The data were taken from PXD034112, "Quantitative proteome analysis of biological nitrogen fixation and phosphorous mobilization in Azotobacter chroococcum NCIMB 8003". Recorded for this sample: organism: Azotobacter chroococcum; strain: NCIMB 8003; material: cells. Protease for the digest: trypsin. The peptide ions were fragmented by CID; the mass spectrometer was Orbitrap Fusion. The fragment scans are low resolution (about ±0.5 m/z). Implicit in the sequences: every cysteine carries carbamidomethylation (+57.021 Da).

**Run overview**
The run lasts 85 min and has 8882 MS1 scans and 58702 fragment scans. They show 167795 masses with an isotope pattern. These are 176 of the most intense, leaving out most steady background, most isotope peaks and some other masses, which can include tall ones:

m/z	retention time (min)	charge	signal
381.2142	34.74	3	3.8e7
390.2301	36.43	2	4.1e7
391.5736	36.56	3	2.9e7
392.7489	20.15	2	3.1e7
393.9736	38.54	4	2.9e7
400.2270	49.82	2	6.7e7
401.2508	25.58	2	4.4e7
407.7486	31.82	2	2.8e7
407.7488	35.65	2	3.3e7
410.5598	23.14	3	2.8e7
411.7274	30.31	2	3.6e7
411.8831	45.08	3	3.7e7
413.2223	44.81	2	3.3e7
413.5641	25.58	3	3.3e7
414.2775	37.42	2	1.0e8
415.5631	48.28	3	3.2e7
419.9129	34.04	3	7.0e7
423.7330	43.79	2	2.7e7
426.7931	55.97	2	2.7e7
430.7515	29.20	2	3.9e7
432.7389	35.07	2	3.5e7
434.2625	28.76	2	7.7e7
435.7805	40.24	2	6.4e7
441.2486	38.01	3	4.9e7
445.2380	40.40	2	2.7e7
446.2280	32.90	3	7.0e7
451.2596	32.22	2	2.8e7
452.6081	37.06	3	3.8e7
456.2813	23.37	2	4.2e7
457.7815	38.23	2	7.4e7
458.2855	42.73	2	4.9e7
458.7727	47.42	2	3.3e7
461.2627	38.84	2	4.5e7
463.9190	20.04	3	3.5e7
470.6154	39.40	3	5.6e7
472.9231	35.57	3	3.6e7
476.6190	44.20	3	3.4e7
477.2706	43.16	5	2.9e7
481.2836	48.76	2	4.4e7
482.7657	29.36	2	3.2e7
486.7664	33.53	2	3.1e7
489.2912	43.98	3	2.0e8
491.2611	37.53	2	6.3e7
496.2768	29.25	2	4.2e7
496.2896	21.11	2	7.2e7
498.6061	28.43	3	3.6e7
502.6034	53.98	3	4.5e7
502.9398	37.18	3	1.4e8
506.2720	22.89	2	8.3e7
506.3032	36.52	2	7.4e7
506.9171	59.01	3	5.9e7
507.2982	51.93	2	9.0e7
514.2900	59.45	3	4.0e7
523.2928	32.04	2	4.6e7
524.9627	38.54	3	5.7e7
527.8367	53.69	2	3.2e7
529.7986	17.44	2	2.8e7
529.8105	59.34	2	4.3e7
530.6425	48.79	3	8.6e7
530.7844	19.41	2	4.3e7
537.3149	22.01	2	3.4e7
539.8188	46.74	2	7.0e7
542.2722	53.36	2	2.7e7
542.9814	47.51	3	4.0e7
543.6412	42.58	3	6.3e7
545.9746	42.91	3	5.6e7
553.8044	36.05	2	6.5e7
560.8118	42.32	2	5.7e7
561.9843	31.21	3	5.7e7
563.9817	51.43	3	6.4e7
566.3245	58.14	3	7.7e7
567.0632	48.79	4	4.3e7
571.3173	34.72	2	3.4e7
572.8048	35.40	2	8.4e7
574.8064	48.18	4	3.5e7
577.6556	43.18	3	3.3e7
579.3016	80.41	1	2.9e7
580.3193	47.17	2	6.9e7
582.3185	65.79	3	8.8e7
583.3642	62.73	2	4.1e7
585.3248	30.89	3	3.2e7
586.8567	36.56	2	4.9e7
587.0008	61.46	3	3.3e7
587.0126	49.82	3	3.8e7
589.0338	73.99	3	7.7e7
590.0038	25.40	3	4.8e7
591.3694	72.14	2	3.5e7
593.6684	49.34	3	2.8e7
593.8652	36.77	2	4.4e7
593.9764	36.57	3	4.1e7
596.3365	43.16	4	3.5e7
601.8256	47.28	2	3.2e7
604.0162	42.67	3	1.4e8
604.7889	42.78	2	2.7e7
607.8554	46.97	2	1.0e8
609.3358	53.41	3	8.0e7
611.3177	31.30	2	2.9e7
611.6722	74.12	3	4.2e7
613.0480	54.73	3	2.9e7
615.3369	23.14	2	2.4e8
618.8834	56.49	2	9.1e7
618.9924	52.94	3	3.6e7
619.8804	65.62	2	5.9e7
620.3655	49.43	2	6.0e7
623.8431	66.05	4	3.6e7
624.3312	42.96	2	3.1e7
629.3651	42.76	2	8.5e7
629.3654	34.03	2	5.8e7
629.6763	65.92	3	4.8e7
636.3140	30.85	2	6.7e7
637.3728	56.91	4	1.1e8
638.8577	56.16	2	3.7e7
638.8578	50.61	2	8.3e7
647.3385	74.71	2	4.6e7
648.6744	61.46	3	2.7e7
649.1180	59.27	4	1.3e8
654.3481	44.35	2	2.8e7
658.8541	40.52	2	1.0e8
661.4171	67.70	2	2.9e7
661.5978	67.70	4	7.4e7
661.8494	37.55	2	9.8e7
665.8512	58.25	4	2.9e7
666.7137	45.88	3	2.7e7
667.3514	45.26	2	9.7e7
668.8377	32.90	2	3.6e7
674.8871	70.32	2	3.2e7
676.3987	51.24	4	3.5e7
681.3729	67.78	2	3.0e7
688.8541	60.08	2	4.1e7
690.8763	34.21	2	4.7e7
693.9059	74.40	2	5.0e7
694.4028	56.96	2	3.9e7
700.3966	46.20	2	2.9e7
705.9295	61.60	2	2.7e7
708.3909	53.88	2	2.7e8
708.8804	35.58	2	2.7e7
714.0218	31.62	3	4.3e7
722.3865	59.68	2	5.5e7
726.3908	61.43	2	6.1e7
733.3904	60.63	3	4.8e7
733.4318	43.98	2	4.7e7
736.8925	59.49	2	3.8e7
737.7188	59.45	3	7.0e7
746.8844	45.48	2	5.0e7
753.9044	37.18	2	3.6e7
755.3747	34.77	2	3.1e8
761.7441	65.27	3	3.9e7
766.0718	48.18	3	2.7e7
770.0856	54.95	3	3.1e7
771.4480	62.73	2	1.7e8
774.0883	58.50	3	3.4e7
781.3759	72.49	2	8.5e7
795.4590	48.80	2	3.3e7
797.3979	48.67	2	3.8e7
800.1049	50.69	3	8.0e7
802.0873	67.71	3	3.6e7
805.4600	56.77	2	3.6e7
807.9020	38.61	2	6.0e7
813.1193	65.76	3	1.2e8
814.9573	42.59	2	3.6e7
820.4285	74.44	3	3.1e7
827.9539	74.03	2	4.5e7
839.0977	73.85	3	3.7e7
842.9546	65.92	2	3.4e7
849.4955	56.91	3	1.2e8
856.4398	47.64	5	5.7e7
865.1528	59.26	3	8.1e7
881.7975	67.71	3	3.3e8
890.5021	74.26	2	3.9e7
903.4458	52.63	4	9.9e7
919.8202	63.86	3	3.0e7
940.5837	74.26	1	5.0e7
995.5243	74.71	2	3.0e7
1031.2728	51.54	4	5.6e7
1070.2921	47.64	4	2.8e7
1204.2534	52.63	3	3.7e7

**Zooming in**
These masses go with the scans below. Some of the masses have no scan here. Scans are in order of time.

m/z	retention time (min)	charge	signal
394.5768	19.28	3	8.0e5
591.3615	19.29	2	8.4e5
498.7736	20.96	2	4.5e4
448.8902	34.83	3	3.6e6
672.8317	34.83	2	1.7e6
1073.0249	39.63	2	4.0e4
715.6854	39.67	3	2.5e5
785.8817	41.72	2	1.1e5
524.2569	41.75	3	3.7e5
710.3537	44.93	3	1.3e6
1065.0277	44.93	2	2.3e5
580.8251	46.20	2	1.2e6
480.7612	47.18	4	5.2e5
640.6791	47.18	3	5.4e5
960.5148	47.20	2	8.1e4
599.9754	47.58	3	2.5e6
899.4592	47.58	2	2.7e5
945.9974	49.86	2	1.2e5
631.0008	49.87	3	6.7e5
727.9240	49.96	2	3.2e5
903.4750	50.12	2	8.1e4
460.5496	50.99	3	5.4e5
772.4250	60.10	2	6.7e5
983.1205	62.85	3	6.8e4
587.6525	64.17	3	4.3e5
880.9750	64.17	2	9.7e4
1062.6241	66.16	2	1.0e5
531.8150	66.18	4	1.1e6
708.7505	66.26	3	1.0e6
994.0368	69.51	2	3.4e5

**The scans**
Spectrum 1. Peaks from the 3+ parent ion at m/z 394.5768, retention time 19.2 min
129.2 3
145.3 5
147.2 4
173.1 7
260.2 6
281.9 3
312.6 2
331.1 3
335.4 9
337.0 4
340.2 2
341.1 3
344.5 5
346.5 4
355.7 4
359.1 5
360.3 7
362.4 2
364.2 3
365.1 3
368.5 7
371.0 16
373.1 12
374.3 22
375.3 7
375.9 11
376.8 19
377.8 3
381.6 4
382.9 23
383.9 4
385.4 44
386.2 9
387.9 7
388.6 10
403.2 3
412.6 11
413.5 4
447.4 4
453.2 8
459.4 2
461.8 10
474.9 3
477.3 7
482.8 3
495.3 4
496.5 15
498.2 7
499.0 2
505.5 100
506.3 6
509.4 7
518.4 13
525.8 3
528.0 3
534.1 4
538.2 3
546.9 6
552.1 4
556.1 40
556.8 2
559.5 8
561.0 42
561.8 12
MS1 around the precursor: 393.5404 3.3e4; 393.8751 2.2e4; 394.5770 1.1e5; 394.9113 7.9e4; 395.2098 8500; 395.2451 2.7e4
Rank 1: ATGKHQSIVIK (99%)
Identified fragments: y1 147.2 | y2 260.2 | y5 559.5 | y9 2+ 505.5 | y10 2+ 556.1 | y10 3+ 371.0 | b2 173.1 | b5 495.3 | b9 2+ 461.8 | b10 2+ 518.4 | y6-H2O 2+ 335.4 | y9-H2O 2+ 496.5 | b8 2+ or y7 2+ 412.6 | precursor-H2O 3+ 388.6

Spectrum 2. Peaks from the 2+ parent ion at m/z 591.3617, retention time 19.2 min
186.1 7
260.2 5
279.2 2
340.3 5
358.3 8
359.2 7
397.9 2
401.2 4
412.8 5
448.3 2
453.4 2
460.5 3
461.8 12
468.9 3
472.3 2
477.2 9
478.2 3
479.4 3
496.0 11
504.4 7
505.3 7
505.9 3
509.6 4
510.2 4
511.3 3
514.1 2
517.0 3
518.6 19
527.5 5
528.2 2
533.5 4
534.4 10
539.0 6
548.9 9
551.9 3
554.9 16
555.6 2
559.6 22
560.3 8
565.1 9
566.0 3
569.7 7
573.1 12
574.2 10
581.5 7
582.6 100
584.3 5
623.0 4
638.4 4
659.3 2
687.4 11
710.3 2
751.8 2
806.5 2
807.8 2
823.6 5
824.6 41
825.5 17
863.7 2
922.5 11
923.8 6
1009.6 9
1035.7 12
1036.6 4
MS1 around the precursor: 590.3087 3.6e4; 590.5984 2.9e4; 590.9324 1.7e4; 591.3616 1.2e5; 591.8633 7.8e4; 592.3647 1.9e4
The same neutral mass as scan 1, in a different charge state and at about the same time. The peaks in common include that scan's b9 2+, b10 2+, y2 and y5.
Rank 1: ATGKHQSIVIK (99%)
Identified fragments: y2 260.2 | y4 472.3 | y5 559.6 | y6 687.4 | y7 824.6 | y9 1009.6 | b4 358.3 | b7 710.3 | b8 823.6 | b9 922.5 | b9 2+ 461.8 | b10 1035.7 | b10 2+ 518.6 | b4-H2O 340.3 | b5-H2O or y8 2+ 477.2 | precursor-H2O 2+ 582.6 | y7 M+1 825.5 | b10 M+1 1036.6

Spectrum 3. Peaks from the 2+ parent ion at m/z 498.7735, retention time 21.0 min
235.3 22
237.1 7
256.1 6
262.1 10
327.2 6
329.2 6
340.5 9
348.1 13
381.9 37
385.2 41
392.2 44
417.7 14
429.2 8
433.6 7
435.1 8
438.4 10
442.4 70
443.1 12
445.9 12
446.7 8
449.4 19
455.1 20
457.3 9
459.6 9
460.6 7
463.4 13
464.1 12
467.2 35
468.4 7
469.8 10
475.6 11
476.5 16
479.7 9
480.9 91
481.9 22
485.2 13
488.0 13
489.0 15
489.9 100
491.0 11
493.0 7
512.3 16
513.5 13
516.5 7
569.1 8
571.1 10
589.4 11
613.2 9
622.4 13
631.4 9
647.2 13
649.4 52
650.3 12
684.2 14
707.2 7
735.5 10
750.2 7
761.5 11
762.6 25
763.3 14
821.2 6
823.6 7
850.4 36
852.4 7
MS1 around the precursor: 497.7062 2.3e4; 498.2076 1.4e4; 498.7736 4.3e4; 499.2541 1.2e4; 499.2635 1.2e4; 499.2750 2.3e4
Rank 1: AYLHHLDK (95%)
Identified fragments: y2 262.1 | y4 512.3 | y5 649.4 | y6 762.6 | y6 2+ 381.9 | y7 2+ 463.4 | b2 235.3 | b3 348.1 | b4 485.2 | b5 622.4 | b6 735.5 | b7 850.4 | y5-H2O 631.4 | precursor-H2O 2+ 489.9 | y5 M+1 650.3

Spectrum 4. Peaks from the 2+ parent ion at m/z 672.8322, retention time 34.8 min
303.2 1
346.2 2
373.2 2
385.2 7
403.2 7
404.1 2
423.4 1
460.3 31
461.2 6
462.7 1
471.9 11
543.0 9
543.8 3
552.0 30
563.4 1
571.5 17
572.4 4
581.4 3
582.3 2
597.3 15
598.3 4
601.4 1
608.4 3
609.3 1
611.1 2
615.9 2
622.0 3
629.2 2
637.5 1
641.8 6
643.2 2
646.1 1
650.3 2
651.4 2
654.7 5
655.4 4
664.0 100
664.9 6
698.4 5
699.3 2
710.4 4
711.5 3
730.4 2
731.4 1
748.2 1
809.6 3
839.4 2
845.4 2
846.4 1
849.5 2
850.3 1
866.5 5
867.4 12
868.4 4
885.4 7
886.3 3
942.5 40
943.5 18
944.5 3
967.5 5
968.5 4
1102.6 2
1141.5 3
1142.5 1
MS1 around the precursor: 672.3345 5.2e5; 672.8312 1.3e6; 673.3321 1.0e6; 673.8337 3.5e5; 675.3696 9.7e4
Rank 1: ELCPFTHPSTR (99%)
Identified fragments: y4 460.3 | y5 597.3 | y6 698.4 | y7 845.4 | y8 942.5 | y8 2+ 471.9 | y9 1102.6 | y9 2+ 552.0 | y10 2+ 608.4 | b3 403.2 | b7 885.4 | y9-H2O 2+ 543.0 | b3-H2O 385.2 | b6-H2O 730.4 | b7-H2O 867.4 | precursor-H2O 2+ 664.0 | b3 M+1 404.1 | y4 M+1 461.2 | y5 M+1 598.3 | y6 M+1 699.3 | y7 M+1 846.4 | b7 M+1 886.3 | y8 M+1 943.5

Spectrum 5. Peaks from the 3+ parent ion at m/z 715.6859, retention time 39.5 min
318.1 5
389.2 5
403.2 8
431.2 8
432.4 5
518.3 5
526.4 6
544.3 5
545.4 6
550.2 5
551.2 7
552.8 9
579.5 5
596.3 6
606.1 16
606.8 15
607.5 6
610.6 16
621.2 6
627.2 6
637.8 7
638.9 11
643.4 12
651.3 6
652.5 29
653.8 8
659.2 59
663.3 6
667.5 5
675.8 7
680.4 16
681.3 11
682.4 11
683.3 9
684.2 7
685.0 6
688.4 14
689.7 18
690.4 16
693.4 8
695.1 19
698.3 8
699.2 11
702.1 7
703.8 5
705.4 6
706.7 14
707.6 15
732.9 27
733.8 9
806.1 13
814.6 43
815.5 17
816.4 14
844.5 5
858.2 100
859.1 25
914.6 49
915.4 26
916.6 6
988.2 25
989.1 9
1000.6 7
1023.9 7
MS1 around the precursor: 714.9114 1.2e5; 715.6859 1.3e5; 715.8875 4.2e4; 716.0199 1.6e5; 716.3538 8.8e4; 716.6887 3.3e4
Rank 1: VAM[+15.9949]ISYSTGDSGSGAEVDKVR (99%)
Identified fragments: y11 2+ 552.8 | y12 2+ 610.6 | y13 2+ 638.9 | y14 2+ 689.7 | y15 2+ 732.9 | y16 2+ 814.6 | y17 2+ 858.2 | y18 2+ 914.6 | y19 2+ 988.2 | y19 3+ 659.2 | b3 318.1 | b4 431.2 | b5 518.3 | y14-H2O 2+ 680.4 | b6-H2O 663.3

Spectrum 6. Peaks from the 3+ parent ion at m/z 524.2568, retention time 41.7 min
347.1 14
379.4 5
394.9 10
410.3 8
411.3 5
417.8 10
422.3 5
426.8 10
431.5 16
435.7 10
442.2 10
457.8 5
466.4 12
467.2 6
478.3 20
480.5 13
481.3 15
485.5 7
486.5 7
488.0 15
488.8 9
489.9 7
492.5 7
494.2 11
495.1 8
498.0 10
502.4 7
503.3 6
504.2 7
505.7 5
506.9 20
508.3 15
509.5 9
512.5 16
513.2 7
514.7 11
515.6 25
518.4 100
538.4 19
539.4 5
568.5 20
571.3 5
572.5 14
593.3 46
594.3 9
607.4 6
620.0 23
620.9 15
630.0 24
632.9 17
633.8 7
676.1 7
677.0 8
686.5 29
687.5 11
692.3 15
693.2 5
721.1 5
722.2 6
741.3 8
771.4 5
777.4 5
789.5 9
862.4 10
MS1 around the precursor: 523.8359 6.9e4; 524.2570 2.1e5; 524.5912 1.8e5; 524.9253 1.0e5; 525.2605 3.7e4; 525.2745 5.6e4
Rank 1: QALDKYCVDMTAR (99%)
Identified fragments: y4 478.3 | y5 593.3 | y6 692.3 | y7 2+ 426.8 | y8 2+ 508.3 | y9 2+ 572.5 | y10 2+ 630.0 | y11 2+ 686.5 | b4-H2O 410.3 | y3 or y6 2+ 347.1 | b5-H2O or b9-H2O 2+ 538.4 | precursor-H2O 3+ 518.4 | y5 M+1 594.3 | y6 M+1 693.2

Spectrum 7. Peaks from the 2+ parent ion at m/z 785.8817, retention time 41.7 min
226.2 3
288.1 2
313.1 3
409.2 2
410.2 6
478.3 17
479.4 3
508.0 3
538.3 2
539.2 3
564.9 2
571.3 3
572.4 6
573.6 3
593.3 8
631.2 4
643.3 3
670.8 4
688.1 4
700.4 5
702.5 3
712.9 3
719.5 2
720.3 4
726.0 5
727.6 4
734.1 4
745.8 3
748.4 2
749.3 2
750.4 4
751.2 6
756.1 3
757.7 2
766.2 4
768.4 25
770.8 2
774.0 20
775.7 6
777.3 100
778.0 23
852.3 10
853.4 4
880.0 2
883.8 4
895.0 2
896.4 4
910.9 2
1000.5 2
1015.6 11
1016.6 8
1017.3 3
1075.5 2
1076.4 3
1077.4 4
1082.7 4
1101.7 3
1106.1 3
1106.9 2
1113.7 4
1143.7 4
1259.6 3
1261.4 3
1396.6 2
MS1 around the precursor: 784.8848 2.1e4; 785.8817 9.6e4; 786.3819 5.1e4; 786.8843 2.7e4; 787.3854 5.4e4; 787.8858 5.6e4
The same neutral mass as scan 6, in a different charge state and at about the same time. Shared peaks include scan 6's y4, y5 and y9 2+.
Rank 1: QALDKYCVDMTAR (99%)
Identified fragments: y4 478.3 | y5 593.3 | y7 852.3 | y8 1015.6 | y9 1143.7 | y9 2+ 572.4 | b3 313.1 | b6 719.5 | b12 1396.6 | b4-H2O 410.2 | b5-H2O 538.3 | b5-NH3 539.2 | b6-NH3 702.5 | b9-H2O 1075.5 | precursor-H2O 2+ 777.3 | y4 M+1 479.4 | y7 M+1 853.4 | y8 M+1 1016.6

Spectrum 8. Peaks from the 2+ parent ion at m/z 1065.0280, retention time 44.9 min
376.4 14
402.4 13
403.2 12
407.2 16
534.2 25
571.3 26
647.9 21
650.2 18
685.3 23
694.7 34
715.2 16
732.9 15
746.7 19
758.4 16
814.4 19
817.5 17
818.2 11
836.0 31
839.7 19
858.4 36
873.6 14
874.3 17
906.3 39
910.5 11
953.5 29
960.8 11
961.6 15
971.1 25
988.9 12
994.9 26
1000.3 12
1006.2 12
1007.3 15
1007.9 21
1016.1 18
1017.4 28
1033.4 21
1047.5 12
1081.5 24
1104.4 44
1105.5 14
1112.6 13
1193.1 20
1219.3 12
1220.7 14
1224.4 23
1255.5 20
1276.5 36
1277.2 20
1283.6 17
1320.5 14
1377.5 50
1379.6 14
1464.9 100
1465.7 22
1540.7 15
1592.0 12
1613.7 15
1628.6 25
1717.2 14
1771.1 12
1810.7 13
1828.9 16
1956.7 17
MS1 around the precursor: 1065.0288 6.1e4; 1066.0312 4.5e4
Relative to scan 5, the neutral mass is about 15.99 Da lighter. Recurring here: scan 5's y15 2+, y16 2+ and y17 2+.
Rank 1: VAMISYSTGDSGSGAEVDKVR (99%)
Identified fragments: y8 873.6 | y10 1017.4 | y11 1104.4 | y12 1219.3 | y13 1276.5 | y14 1377.5 | y15 1464.9 | y15 2+ 732.9 | y16 2+ 814.4 | y17 2+ 858.4 | b9 910.5 | b11 1112.6 | y10-NH3 1000.3 | y18-NH3 1810.7 | b10-H2O 1007.3 | y11 M+1 1105.5

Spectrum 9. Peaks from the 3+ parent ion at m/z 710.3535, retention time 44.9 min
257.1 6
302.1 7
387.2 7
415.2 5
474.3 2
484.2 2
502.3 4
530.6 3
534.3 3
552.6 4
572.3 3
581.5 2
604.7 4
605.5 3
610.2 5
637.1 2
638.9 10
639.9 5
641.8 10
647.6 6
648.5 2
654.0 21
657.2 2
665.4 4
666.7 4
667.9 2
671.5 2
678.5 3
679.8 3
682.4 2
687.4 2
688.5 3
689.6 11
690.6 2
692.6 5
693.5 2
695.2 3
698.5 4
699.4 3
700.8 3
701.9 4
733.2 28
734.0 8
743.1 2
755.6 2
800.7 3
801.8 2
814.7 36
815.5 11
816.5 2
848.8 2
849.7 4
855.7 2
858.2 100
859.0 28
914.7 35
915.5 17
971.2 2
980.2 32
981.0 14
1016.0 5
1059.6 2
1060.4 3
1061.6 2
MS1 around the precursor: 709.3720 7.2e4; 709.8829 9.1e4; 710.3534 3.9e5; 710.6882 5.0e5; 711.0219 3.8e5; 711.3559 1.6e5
Same neutral mass as scan 8, in a different charge state and at about the same time. Recurring here: scan 8's y15 2+, y16 2+ and y17 2+.
Rank 1: VAMISYSTGDSGSGAEVDKVR (99%)
Identified fragments: y13 2+ 638.9 | y14 2+ 689.6 | y15 2+ 733.2 | y16 2+ 814.7 | y17 2+ 858.2 | y18 2+ 914.7 | y19 2+ 980.2 | y19 3+ 654.0 | b3 302.1 | b4 415.2 | b5 502.3 | b6 665.4 | y2-NH3 257.1

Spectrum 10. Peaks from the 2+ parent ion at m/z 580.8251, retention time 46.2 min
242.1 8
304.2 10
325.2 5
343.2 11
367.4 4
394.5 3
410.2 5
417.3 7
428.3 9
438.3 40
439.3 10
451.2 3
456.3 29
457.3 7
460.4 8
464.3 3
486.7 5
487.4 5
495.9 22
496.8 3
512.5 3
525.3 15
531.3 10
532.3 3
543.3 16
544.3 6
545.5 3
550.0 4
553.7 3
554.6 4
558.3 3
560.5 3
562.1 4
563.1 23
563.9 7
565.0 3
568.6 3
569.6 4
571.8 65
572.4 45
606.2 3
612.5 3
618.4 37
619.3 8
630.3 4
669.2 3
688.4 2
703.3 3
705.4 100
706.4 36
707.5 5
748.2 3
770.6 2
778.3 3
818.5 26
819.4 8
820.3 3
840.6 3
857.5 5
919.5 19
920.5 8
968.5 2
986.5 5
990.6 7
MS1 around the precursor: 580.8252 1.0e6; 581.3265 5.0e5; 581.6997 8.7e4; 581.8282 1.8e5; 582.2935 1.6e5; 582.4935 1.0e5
Rank 1: GLATLSSNLER (99%)
Identified fragments: y2 304.2 | y3 417.3 | y4 531.3 | y5 618.4 | y6 705.4 | y7 818.5 | y8 919.5 | y8 2+ 460.4 | y9 990.6 | y9 2+ 495.9 | b3 242.1 | b4 343.2 | b5 456.3 | b6 543.3 | b7 630.3 | b9 857.5 | b10 986.5 | y6-NH3 688.4 | b4-H2O 325.2 | b5-H2O 438.3 | b6-H2O 525.3 | b7-H2O 612.5 | b9-NH3 840.6 | b10-H2O 968.5 | a5 428.3 | precursor-H2O 2+ 571.8 | b5-H2O M+1 439.3 | b5 M+1 457.3 | y4 M+1 532.3 | b6 M+1 544.3 | y5 M+1 619.3 | y6 M+1 706.4 | y7 M+1 819.4 | y8 M+1 920.5

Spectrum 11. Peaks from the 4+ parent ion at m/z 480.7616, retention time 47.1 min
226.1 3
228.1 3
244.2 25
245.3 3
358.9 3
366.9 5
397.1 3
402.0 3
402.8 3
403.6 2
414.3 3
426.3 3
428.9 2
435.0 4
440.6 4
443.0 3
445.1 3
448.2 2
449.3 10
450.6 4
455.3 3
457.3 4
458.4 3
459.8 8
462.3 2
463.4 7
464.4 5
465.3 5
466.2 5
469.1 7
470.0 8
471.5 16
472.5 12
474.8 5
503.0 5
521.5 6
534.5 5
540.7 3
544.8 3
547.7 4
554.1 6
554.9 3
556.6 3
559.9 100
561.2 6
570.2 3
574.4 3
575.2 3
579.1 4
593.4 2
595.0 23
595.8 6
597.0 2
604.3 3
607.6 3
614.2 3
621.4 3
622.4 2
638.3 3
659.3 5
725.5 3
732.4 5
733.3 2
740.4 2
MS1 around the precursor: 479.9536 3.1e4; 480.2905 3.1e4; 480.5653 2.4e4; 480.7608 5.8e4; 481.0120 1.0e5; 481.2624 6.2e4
Rank 1: LNNDFQFIEVGRKDPK (99%)
Identified fragments: y2 244.2 | y10 2+ 595.0 | b2 228.1 | b4 457.3 | b5 604.3 | b14 3+ 559.9

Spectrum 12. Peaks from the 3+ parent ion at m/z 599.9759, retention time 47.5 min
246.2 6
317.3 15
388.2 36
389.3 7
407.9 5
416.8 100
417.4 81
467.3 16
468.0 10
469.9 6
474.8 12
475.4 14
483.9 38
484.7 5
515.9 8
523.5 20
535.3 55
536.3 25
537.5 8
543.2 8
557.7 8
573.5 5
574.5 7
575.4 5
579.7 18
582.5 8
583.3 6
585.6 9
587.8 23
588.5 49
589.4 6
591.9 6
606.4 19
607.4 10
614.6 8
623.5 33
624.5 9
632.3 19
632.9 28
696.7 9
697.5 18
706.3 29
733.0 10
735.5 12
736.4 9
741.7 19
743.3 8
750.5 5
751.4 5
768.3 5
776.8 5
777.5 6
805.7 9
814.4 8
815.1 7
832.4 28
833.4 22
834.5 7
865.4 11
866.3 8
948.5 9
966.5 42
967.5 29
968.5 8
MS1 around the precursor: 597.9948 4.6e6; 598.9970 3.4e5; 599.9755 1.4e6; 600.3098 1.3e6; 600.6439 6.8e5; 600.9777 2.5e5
Rank 1: GINTHNLDTPEAFAAAR (99%)
Identified fragments: y2 246.2 | y3 317.3 | y4 388.2 | y5 535.3 | y6 606.4 | y7 735.5 | y8 832.4 | y8 2+ 416.8 | y9 2+ 467.3 | b7 750.5 | b8 865.4 | b9 966.5 | b9 2+ 483.9 | b12 2+ 632.3 | b14 2+ 741.7 | b9-H2O 948.5 | b9-H2O 2+ 474.8 | b11-H2O 2+ 587.8 | b12-H2O 2+ 623.5 | b10-H2O 2+ or b5 523.5 | y4 M+1 389.3 | y5 M+1 536.3 | b8 M+1 866.3 | b9 M+1 967.5

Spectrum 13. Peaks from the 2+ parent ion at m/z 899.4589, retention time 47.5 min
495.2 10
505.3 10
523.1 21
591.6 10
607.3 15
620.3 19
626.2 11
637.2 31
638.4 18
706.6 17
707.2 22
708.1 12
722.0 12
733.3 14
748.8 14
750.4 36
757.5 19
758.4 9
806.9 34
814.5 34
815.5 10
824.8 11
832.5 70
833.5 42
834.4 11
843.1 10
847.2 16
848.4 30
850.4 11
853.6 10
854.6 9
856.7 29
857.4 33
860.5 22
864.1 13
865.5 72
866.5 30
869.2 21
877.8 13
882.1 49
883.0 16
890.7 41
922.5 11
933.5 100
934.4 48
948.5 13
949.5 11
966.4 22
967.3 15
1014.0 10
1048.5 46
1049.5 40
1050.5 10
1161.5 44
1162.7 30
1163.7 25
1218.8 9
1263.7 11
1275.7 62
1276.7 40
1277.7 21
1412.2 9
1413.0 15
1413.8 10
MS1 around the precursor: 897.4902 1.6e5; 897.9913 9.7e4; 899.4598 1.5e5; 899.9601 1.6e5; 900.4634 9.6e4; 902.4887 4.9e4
The same neutral mass as scan 12, in a different charge state and at about the same time. Shared peaks include that scan's b7, b8, b9 and y8.
Rank 1: GINTHNLDTPEAFAAAR (99%)
Identified fragments: y8 832.5 | y9 933.5 | y10 1048.5 | y11 1161.5 | y12 1275.7 | y14 2+ 757.5 | y15 2+ 814.5 | b5 523.1 | b6 637.2 | b7 750.4 | b8 865.5 | b9 966.4 | b12 1263.7 | b5-H2O 505.3 | b6-NH3 620.3 | b7-NH3 733.3 | b8-NH3 848.4 | b9-H2O 948.5 | a5 495.2 | precursor-H2O 2+ 890.7 | y8 M+1 833.5 | b8 M+1 866.5 | y9 M+1 934.4 | b9 M+1 967.3 | y11 M+1 1162.7 | y12 M+1 1276.7

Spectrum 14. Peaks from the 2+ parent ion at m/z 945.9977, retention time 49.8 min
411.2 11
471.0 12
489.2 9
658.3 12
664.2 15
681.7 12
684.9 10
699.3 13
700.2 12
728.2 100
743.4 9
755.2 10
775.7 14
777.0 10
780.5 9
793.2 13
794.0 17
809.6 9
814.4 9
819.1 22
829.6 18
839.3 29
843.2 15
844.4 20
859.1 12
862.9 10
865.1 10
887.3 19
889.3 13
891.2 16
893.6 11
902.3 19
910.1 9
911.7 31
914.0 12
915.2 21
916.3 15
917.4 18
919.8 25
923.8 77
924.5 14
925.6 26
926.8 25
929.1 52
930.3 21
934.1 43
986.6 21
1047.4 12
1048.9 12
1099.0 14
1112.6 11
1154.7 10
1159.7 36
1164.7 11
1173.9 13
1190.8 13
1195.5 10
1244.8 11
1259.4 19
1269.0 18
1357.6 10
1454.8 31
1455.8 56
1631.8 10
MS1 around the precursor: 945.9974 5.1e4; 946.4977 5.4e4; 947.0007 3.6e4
Rank 1: YAAMPIEEAAKQEQALK (99%)
Identified fragments: y7 844.4 | y9 986.6 | y11 1244.8 | y12 1357.6 | y13 1454.8 | y13 2+ 728.2 | b10 1047.4 | b15 1631.8 | y6-NH3 699.3 | b8-H2O 887.3

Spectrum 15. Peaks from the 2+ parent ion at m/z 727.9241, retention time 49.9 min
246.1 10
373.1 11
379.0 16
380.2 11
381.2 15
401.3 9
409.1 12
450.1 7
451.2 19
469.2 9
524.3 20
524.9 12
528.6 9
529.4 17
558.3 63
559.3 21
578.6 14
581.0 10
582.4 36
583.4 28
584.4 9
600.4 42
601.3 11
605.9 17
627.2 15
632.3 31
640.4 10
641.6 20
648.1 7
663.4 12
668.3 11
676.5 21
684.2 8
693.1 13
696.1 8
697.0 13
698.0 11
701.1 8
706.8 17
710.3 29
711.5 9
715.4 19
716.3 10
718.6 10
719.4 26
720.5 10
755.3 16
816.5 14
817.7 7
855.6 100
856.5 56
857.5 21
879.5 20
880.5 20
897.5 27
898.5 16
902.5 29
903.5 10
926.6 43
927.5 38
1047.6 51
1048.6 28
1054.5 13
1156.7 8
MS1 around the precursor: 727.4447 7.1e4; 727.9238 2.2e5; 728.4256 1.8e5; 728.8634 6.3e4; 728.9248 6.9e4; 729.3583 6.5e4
Rank 1: SVITQAPSLPSQVK (99%)
Identified fragments: y2 246.1 | y5 558.3 | y8 855.6 | y9 926.6 | y11 2+ 578.6 | y13 2+ 684.2 | b4 401.3 | b5 529.4 | b6 600.4 | b9 897.5 | b6-H2O 582.4 | b9-H2O 879.5 | y5 M+1 559.3 | b6 M+1 601.3 | y8 M+1 856.5 | b9 M+1 898.5

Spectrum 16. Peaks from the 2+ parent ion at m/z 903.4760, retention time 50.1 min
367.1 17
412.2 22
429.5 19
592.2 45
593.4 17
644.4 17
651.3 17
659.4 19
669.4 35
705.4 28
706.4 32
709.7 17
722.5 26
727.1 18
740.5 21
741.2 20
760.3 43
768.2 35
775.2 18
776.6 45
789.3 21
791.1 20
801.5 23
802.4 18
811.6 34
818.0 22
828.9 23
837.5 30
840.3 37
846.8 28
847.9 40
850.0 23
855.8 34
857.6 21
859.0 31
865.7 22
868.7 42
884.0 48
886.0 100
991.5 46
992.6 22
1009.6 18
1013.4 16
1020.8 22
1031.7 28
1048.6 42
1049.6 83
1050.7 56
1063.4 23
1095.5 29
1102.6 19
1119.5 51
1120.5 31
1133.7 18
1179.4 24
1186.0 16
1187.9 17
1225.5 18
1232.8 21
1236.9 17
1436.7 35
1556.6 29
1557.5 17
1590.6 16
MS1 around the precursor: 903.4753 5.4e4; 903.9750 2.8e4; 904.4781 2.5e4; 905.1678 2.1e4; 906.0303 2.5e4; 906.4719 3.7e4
Rank 1: SVALSGTAAGNTALCTVGR (90%)
Identified fragments: y5 592.2 | y6 705.4 | y7 776.6 | y9 991.5 | y10 1048.6 | y11 1119.5 | y16 2+ 775.2 | y11-NH3 1102.6 | b8-H2O 669.4 | b9-H2O 740.5 | b12-NH3 1013.4 | a8 659.4 | y5 M+1 593.4 | y9 M+1 992.6 | y11 M+1 1120.5

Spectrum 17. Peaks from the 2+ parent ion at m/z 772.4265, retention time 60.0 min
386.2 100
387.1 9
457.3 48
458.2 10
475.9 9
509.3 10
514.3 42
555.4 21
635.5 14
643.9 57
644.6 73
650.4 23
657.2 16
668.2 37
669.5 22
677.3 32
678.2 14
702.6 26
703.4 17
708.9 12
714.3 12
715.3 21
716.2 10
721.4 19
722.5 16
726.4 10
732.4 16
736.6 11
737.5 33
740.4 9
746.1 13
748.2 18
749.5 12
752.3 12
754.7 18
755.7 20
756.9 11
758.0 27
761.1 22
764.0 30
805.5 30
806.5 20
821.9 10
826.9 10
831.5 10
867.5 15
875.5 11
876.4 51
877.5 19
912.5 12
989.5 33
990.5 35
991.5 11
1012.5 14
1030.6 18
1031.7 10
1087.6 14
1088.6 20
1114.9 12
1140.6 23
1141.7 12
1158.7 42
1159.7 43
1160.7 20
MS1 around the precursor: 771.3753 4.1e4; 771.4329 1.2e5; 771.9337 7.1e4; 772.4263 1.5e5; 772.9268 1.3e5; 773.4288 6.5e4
Rank 1: GSLPTVLAQYGAPGGR (99%)
Identified fragments: y4 386.2 | y5 457.3 | y6 514.3 | y7 677.3 | y8 805.5 | y9 876.4 | y10 989.5 | y11 1088.6 | y13 2+ 643.9 | b6 555.4 | b9 867.5 | b10 1030.6 | b11 1087.6 | b12 1158.7 | b7-H2O 650.4 | b8-H2O 721.4 | b10-H2O 1012.5 | b12-H2O 1140.6 | y4 M+1 387.1 | y5 M+1 458.2 | y7 M+1 678.2 | y8 M+1 806.5 | y9 M+1 877.5 | b10 M+1 1031.7 | b12-H2O M+1 1141.7

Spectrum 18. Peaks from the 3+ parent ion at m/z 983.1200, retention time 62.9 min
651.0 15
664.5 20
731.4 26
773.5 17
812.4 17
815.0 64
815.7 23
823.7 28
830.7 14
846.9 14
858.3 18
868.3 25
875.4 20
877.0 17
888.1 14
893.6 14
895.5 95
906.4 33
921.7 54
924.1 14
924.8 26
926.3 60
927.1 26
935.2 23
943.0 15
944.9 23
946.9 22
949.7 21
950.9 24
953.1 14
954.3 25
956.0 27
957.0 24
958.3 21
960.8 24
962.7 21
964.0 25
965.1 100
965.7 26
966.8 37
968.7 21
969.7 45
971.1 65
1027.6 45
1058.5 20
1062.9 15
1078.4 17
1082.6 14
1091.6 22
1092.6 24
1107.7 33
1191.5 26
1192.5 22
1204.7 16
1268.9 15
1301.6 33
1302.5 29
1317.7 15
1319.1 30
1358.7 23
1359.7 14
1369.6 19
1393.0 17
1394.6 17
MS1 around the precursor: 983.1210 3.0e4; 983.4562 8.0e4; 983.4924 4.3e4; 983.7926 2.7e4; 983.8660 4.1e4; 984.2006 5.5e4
Rank 1: none found

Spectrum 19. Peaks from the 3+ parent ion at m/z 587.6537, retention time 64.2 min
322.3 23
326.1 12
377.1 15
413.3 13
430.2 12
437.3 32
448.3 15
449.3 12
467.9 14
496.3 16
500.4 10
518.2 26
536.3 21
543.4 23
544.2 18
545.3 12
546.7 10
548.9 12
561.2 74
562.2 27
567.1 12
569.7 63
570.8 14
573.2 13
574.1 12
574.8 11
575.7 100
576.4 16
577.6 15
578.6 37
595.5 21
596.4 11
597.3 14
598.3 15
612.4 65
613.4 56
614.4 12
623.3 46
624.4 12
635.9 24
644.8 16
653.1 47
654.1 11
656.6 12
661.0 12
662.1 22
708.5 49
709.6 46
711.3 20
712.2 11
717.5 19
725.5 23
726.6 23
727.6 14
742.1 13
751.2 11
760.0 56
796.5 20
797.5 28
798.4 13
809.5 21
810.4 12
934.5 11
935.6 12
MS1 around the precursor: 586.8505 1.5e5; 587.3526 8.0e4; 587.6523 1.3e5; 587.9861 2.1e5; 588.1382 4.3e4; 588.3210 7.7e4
Rank 1: ELTLRLPEGESVDFR (99%)
Identified fragments: y2 322.3 | y3 437.3 | y4 536.3 | y5 623.3 | y7 809.5 | y10 2+ 574.8 | y11 2+ 653.1 | y13 2+ 760.0 | b6 726.6 | b10 2+ 569.7 | b5-H2O 595.5 | b6-H2O 708.5 | y5 M+1 624.4 | b6 M+1 727.6 | y7 M+1 810.4

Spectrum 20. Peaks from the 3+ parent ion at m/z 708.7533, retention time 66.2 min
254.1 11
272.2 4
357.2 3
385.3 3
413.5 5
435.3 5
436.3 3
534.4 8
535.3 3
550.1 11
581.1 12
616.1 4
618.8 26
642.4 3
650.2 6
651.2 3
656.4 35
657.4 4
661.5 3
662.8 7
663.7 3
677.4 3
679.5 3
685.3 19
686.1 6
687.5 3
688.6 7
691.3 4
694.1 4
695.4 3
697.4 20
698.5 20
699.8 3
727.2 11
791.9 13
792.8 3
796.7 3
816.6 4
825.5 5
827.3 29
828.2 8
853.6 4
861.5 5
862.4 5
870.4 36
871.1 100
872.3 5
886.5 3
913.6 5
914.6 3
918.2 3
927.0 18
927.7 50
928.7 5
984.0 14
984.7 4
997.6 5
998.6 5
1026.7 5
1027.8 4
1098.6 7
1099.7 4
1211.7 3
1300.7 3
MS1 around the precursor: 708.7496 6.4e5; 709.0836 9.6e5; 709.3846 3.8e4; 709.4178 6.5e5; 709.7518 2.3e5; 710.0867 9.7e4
Rank 1: ASLLSAEKLITGDKYVFIR (99%)
Identified fragments: y3 435.3 | y4 534.4 | y5 697.4 | y6 825.5 | y8 997.6 | y9 1098.6 | y9 2+ 550.1 | y10 1211.7 | y11 2+ 662.8 | y12 2+ 727.2 | y13 2+ 791.9 | y14 2+ 827.3 | y15 2+ 870.4 | y15 3+ 581.1 | y16 2+ 927.0 | y16 3+ 618.8 | y17 2+ 984.0 | y17 3+ 656.4 | y18 3+ 685.3 | b3 272.2 | b4 385.3 | b9 913.6 | b10 1026.7 | b3-H2O 254.1 | y4 M+1 535.3 | b9 M+1 914.6 | b10 M+1 1027.8 | y9 M+1 1099.7

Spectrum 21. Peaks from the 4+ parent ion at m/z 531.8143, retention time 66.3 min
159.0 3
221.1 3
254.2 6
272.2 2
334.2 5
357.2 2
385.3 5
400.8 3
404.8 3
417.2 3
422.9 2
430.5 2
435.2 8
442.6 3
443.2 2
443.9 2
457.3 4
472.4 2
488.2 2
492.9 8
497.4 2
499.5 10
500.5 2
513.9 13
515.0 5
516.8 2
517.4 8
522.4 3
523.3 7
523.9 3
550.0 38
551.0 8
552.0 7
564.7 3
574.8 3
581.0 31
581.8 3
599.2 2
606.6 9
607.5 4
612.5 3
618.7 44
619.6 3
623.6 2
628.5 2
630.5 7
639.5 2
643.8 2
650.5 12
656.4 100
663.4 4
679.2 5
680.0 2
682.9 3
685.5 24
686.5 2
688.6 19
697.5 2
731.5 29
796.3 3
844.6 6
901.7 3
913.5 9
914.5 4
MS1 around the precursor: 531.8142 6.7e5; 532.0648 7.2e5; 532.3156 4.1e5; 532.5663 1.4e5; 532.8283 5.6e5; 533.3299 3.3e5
The same neutral mass as scan 20, in a different charge state and at about the same time. Shared peaks include that scan's b9, y3, y5, y9 2+, y15 3+, y16 3+, y17 3+ and y18 3+.
Rank 1: ASLLSAEKLITGDKYVFIR (99%)
Identified fragments: y3 435.2 | y5 697.5 | y8 2+ 499.5 | y9 2+ 550.0 | y10 2+ 606.6 | y15 3+ 581.0 | y16 3+ 618.7 | y17 3+ 656.4 | y18 3+ 685.5 | b2 159.0 | b4 385.3 | b9 913.5 | b9 2+ 457.3 | b10 2+ 513.9 | b13 2+ 650.5 | y3-H2O 417.2 | b3-H2O 254.2 | b9 M+1 914.5

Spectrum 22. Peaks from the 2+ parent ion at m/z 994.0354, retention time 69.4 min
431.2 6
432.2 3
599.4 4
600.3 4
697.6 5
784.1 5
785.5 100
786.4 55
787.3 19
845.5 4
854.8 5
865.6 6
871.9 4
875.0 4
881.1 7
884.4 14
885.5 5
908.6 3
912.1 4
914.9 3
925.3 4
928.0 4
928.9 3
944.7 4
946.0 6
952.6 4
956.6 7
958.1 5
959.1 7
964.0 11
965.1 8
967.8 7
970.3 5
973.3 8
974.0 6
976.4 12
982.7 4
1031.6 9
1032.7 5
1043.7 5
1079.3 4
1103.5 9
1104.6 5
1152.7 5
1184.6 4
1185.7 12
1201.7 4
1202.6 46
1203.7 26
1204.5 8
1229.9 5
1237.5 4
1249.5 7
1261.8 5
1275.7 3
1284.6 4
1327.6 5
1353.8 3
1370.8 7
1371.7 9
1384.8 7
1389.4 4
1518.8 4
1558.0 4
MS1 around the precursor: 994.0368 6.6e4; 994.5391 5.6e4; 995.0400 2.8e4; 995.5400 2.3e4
Rank 1: ALTAIEQTQFVPAWGQAR (90%)
Identified fragments: y4 431.2 | y7 785.5 | y8 884.4 | y9 1031.6 | b9 956.6 | b10 1103.5 | b11 1202.6 | y12-NH3 1371.7 | b11-H2O 1184.6 | b11-NH3 1185.7 | b13-NH3 1353.8 | y7 M+1 786.4 | y8 M+1 885.5 | y9 M+1 1032.7 | b10 M+1 1104.6 | b11 M+1 1203.7

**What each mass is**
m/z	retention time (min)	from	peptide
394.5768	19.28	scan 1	ATGKHQSIVIK
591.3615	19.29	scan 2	ATGKHQSIVIK
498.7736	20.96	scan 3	AYLHHLDK
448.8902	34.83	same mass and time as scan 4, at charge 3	ELCPFTHPSTR
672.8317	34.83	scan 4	ELCPFTHPSTR
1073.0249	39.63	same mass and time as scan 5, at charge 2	VAM[+15.9949]ISYSTGDSGSGAEVDKVR
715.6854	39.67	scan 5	VAM[+15.9949]ISYSTGDSGSGAEVDKVR
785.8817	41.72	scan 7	QALDKYCVDMTAR
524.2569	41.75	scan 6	QALDKYCVDMTAR
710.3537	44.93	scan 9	VAMISYSTGDSGSGAEVDKVR
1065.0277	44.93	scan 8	VAMISYSTGDSGSGAEVDKVR
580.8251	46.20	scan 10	GLATLSSNLER
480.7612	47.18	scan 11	LNNDFQFIEVGRKDPK
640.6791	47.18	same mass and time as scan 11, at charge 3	LNNDFQFIEVGRKDPK
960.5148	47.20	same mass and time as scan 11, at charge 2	LNNDFQFIEVGRKDPK
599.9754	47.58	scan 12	GINTHNLDTPEAFAAAR
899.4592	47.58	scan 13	GINTHNLDTPEAFAAAR
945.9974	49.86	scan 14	YAAMPIEEAAKQEQALK
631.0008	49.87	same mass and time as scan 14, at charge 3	YAAMPIEEAAKQEQALK
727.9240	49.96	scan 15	SVITQAPSLPSQVK
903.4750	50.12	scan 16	SVALSGTAAGNTALCTVGR
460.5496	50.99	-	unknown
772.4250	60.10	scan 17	GSLPTVLAQYGAPGGR
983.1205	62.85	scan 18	unknown
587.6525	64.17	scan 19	ELTLRLPEGESVDFR
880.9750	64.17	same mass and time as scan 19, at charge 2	ELTLRLPEGESVDFR
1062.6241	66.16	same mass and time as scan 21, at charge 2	ASLLSAEKLITGDKYVFIR
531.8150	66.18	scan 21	ASLLSAEKLITGDKYVFIR
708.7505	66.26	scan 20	ASLLSAEKLITGDKYVFIR
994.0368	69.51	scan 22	ALTAIEQTQFVPAWGQAR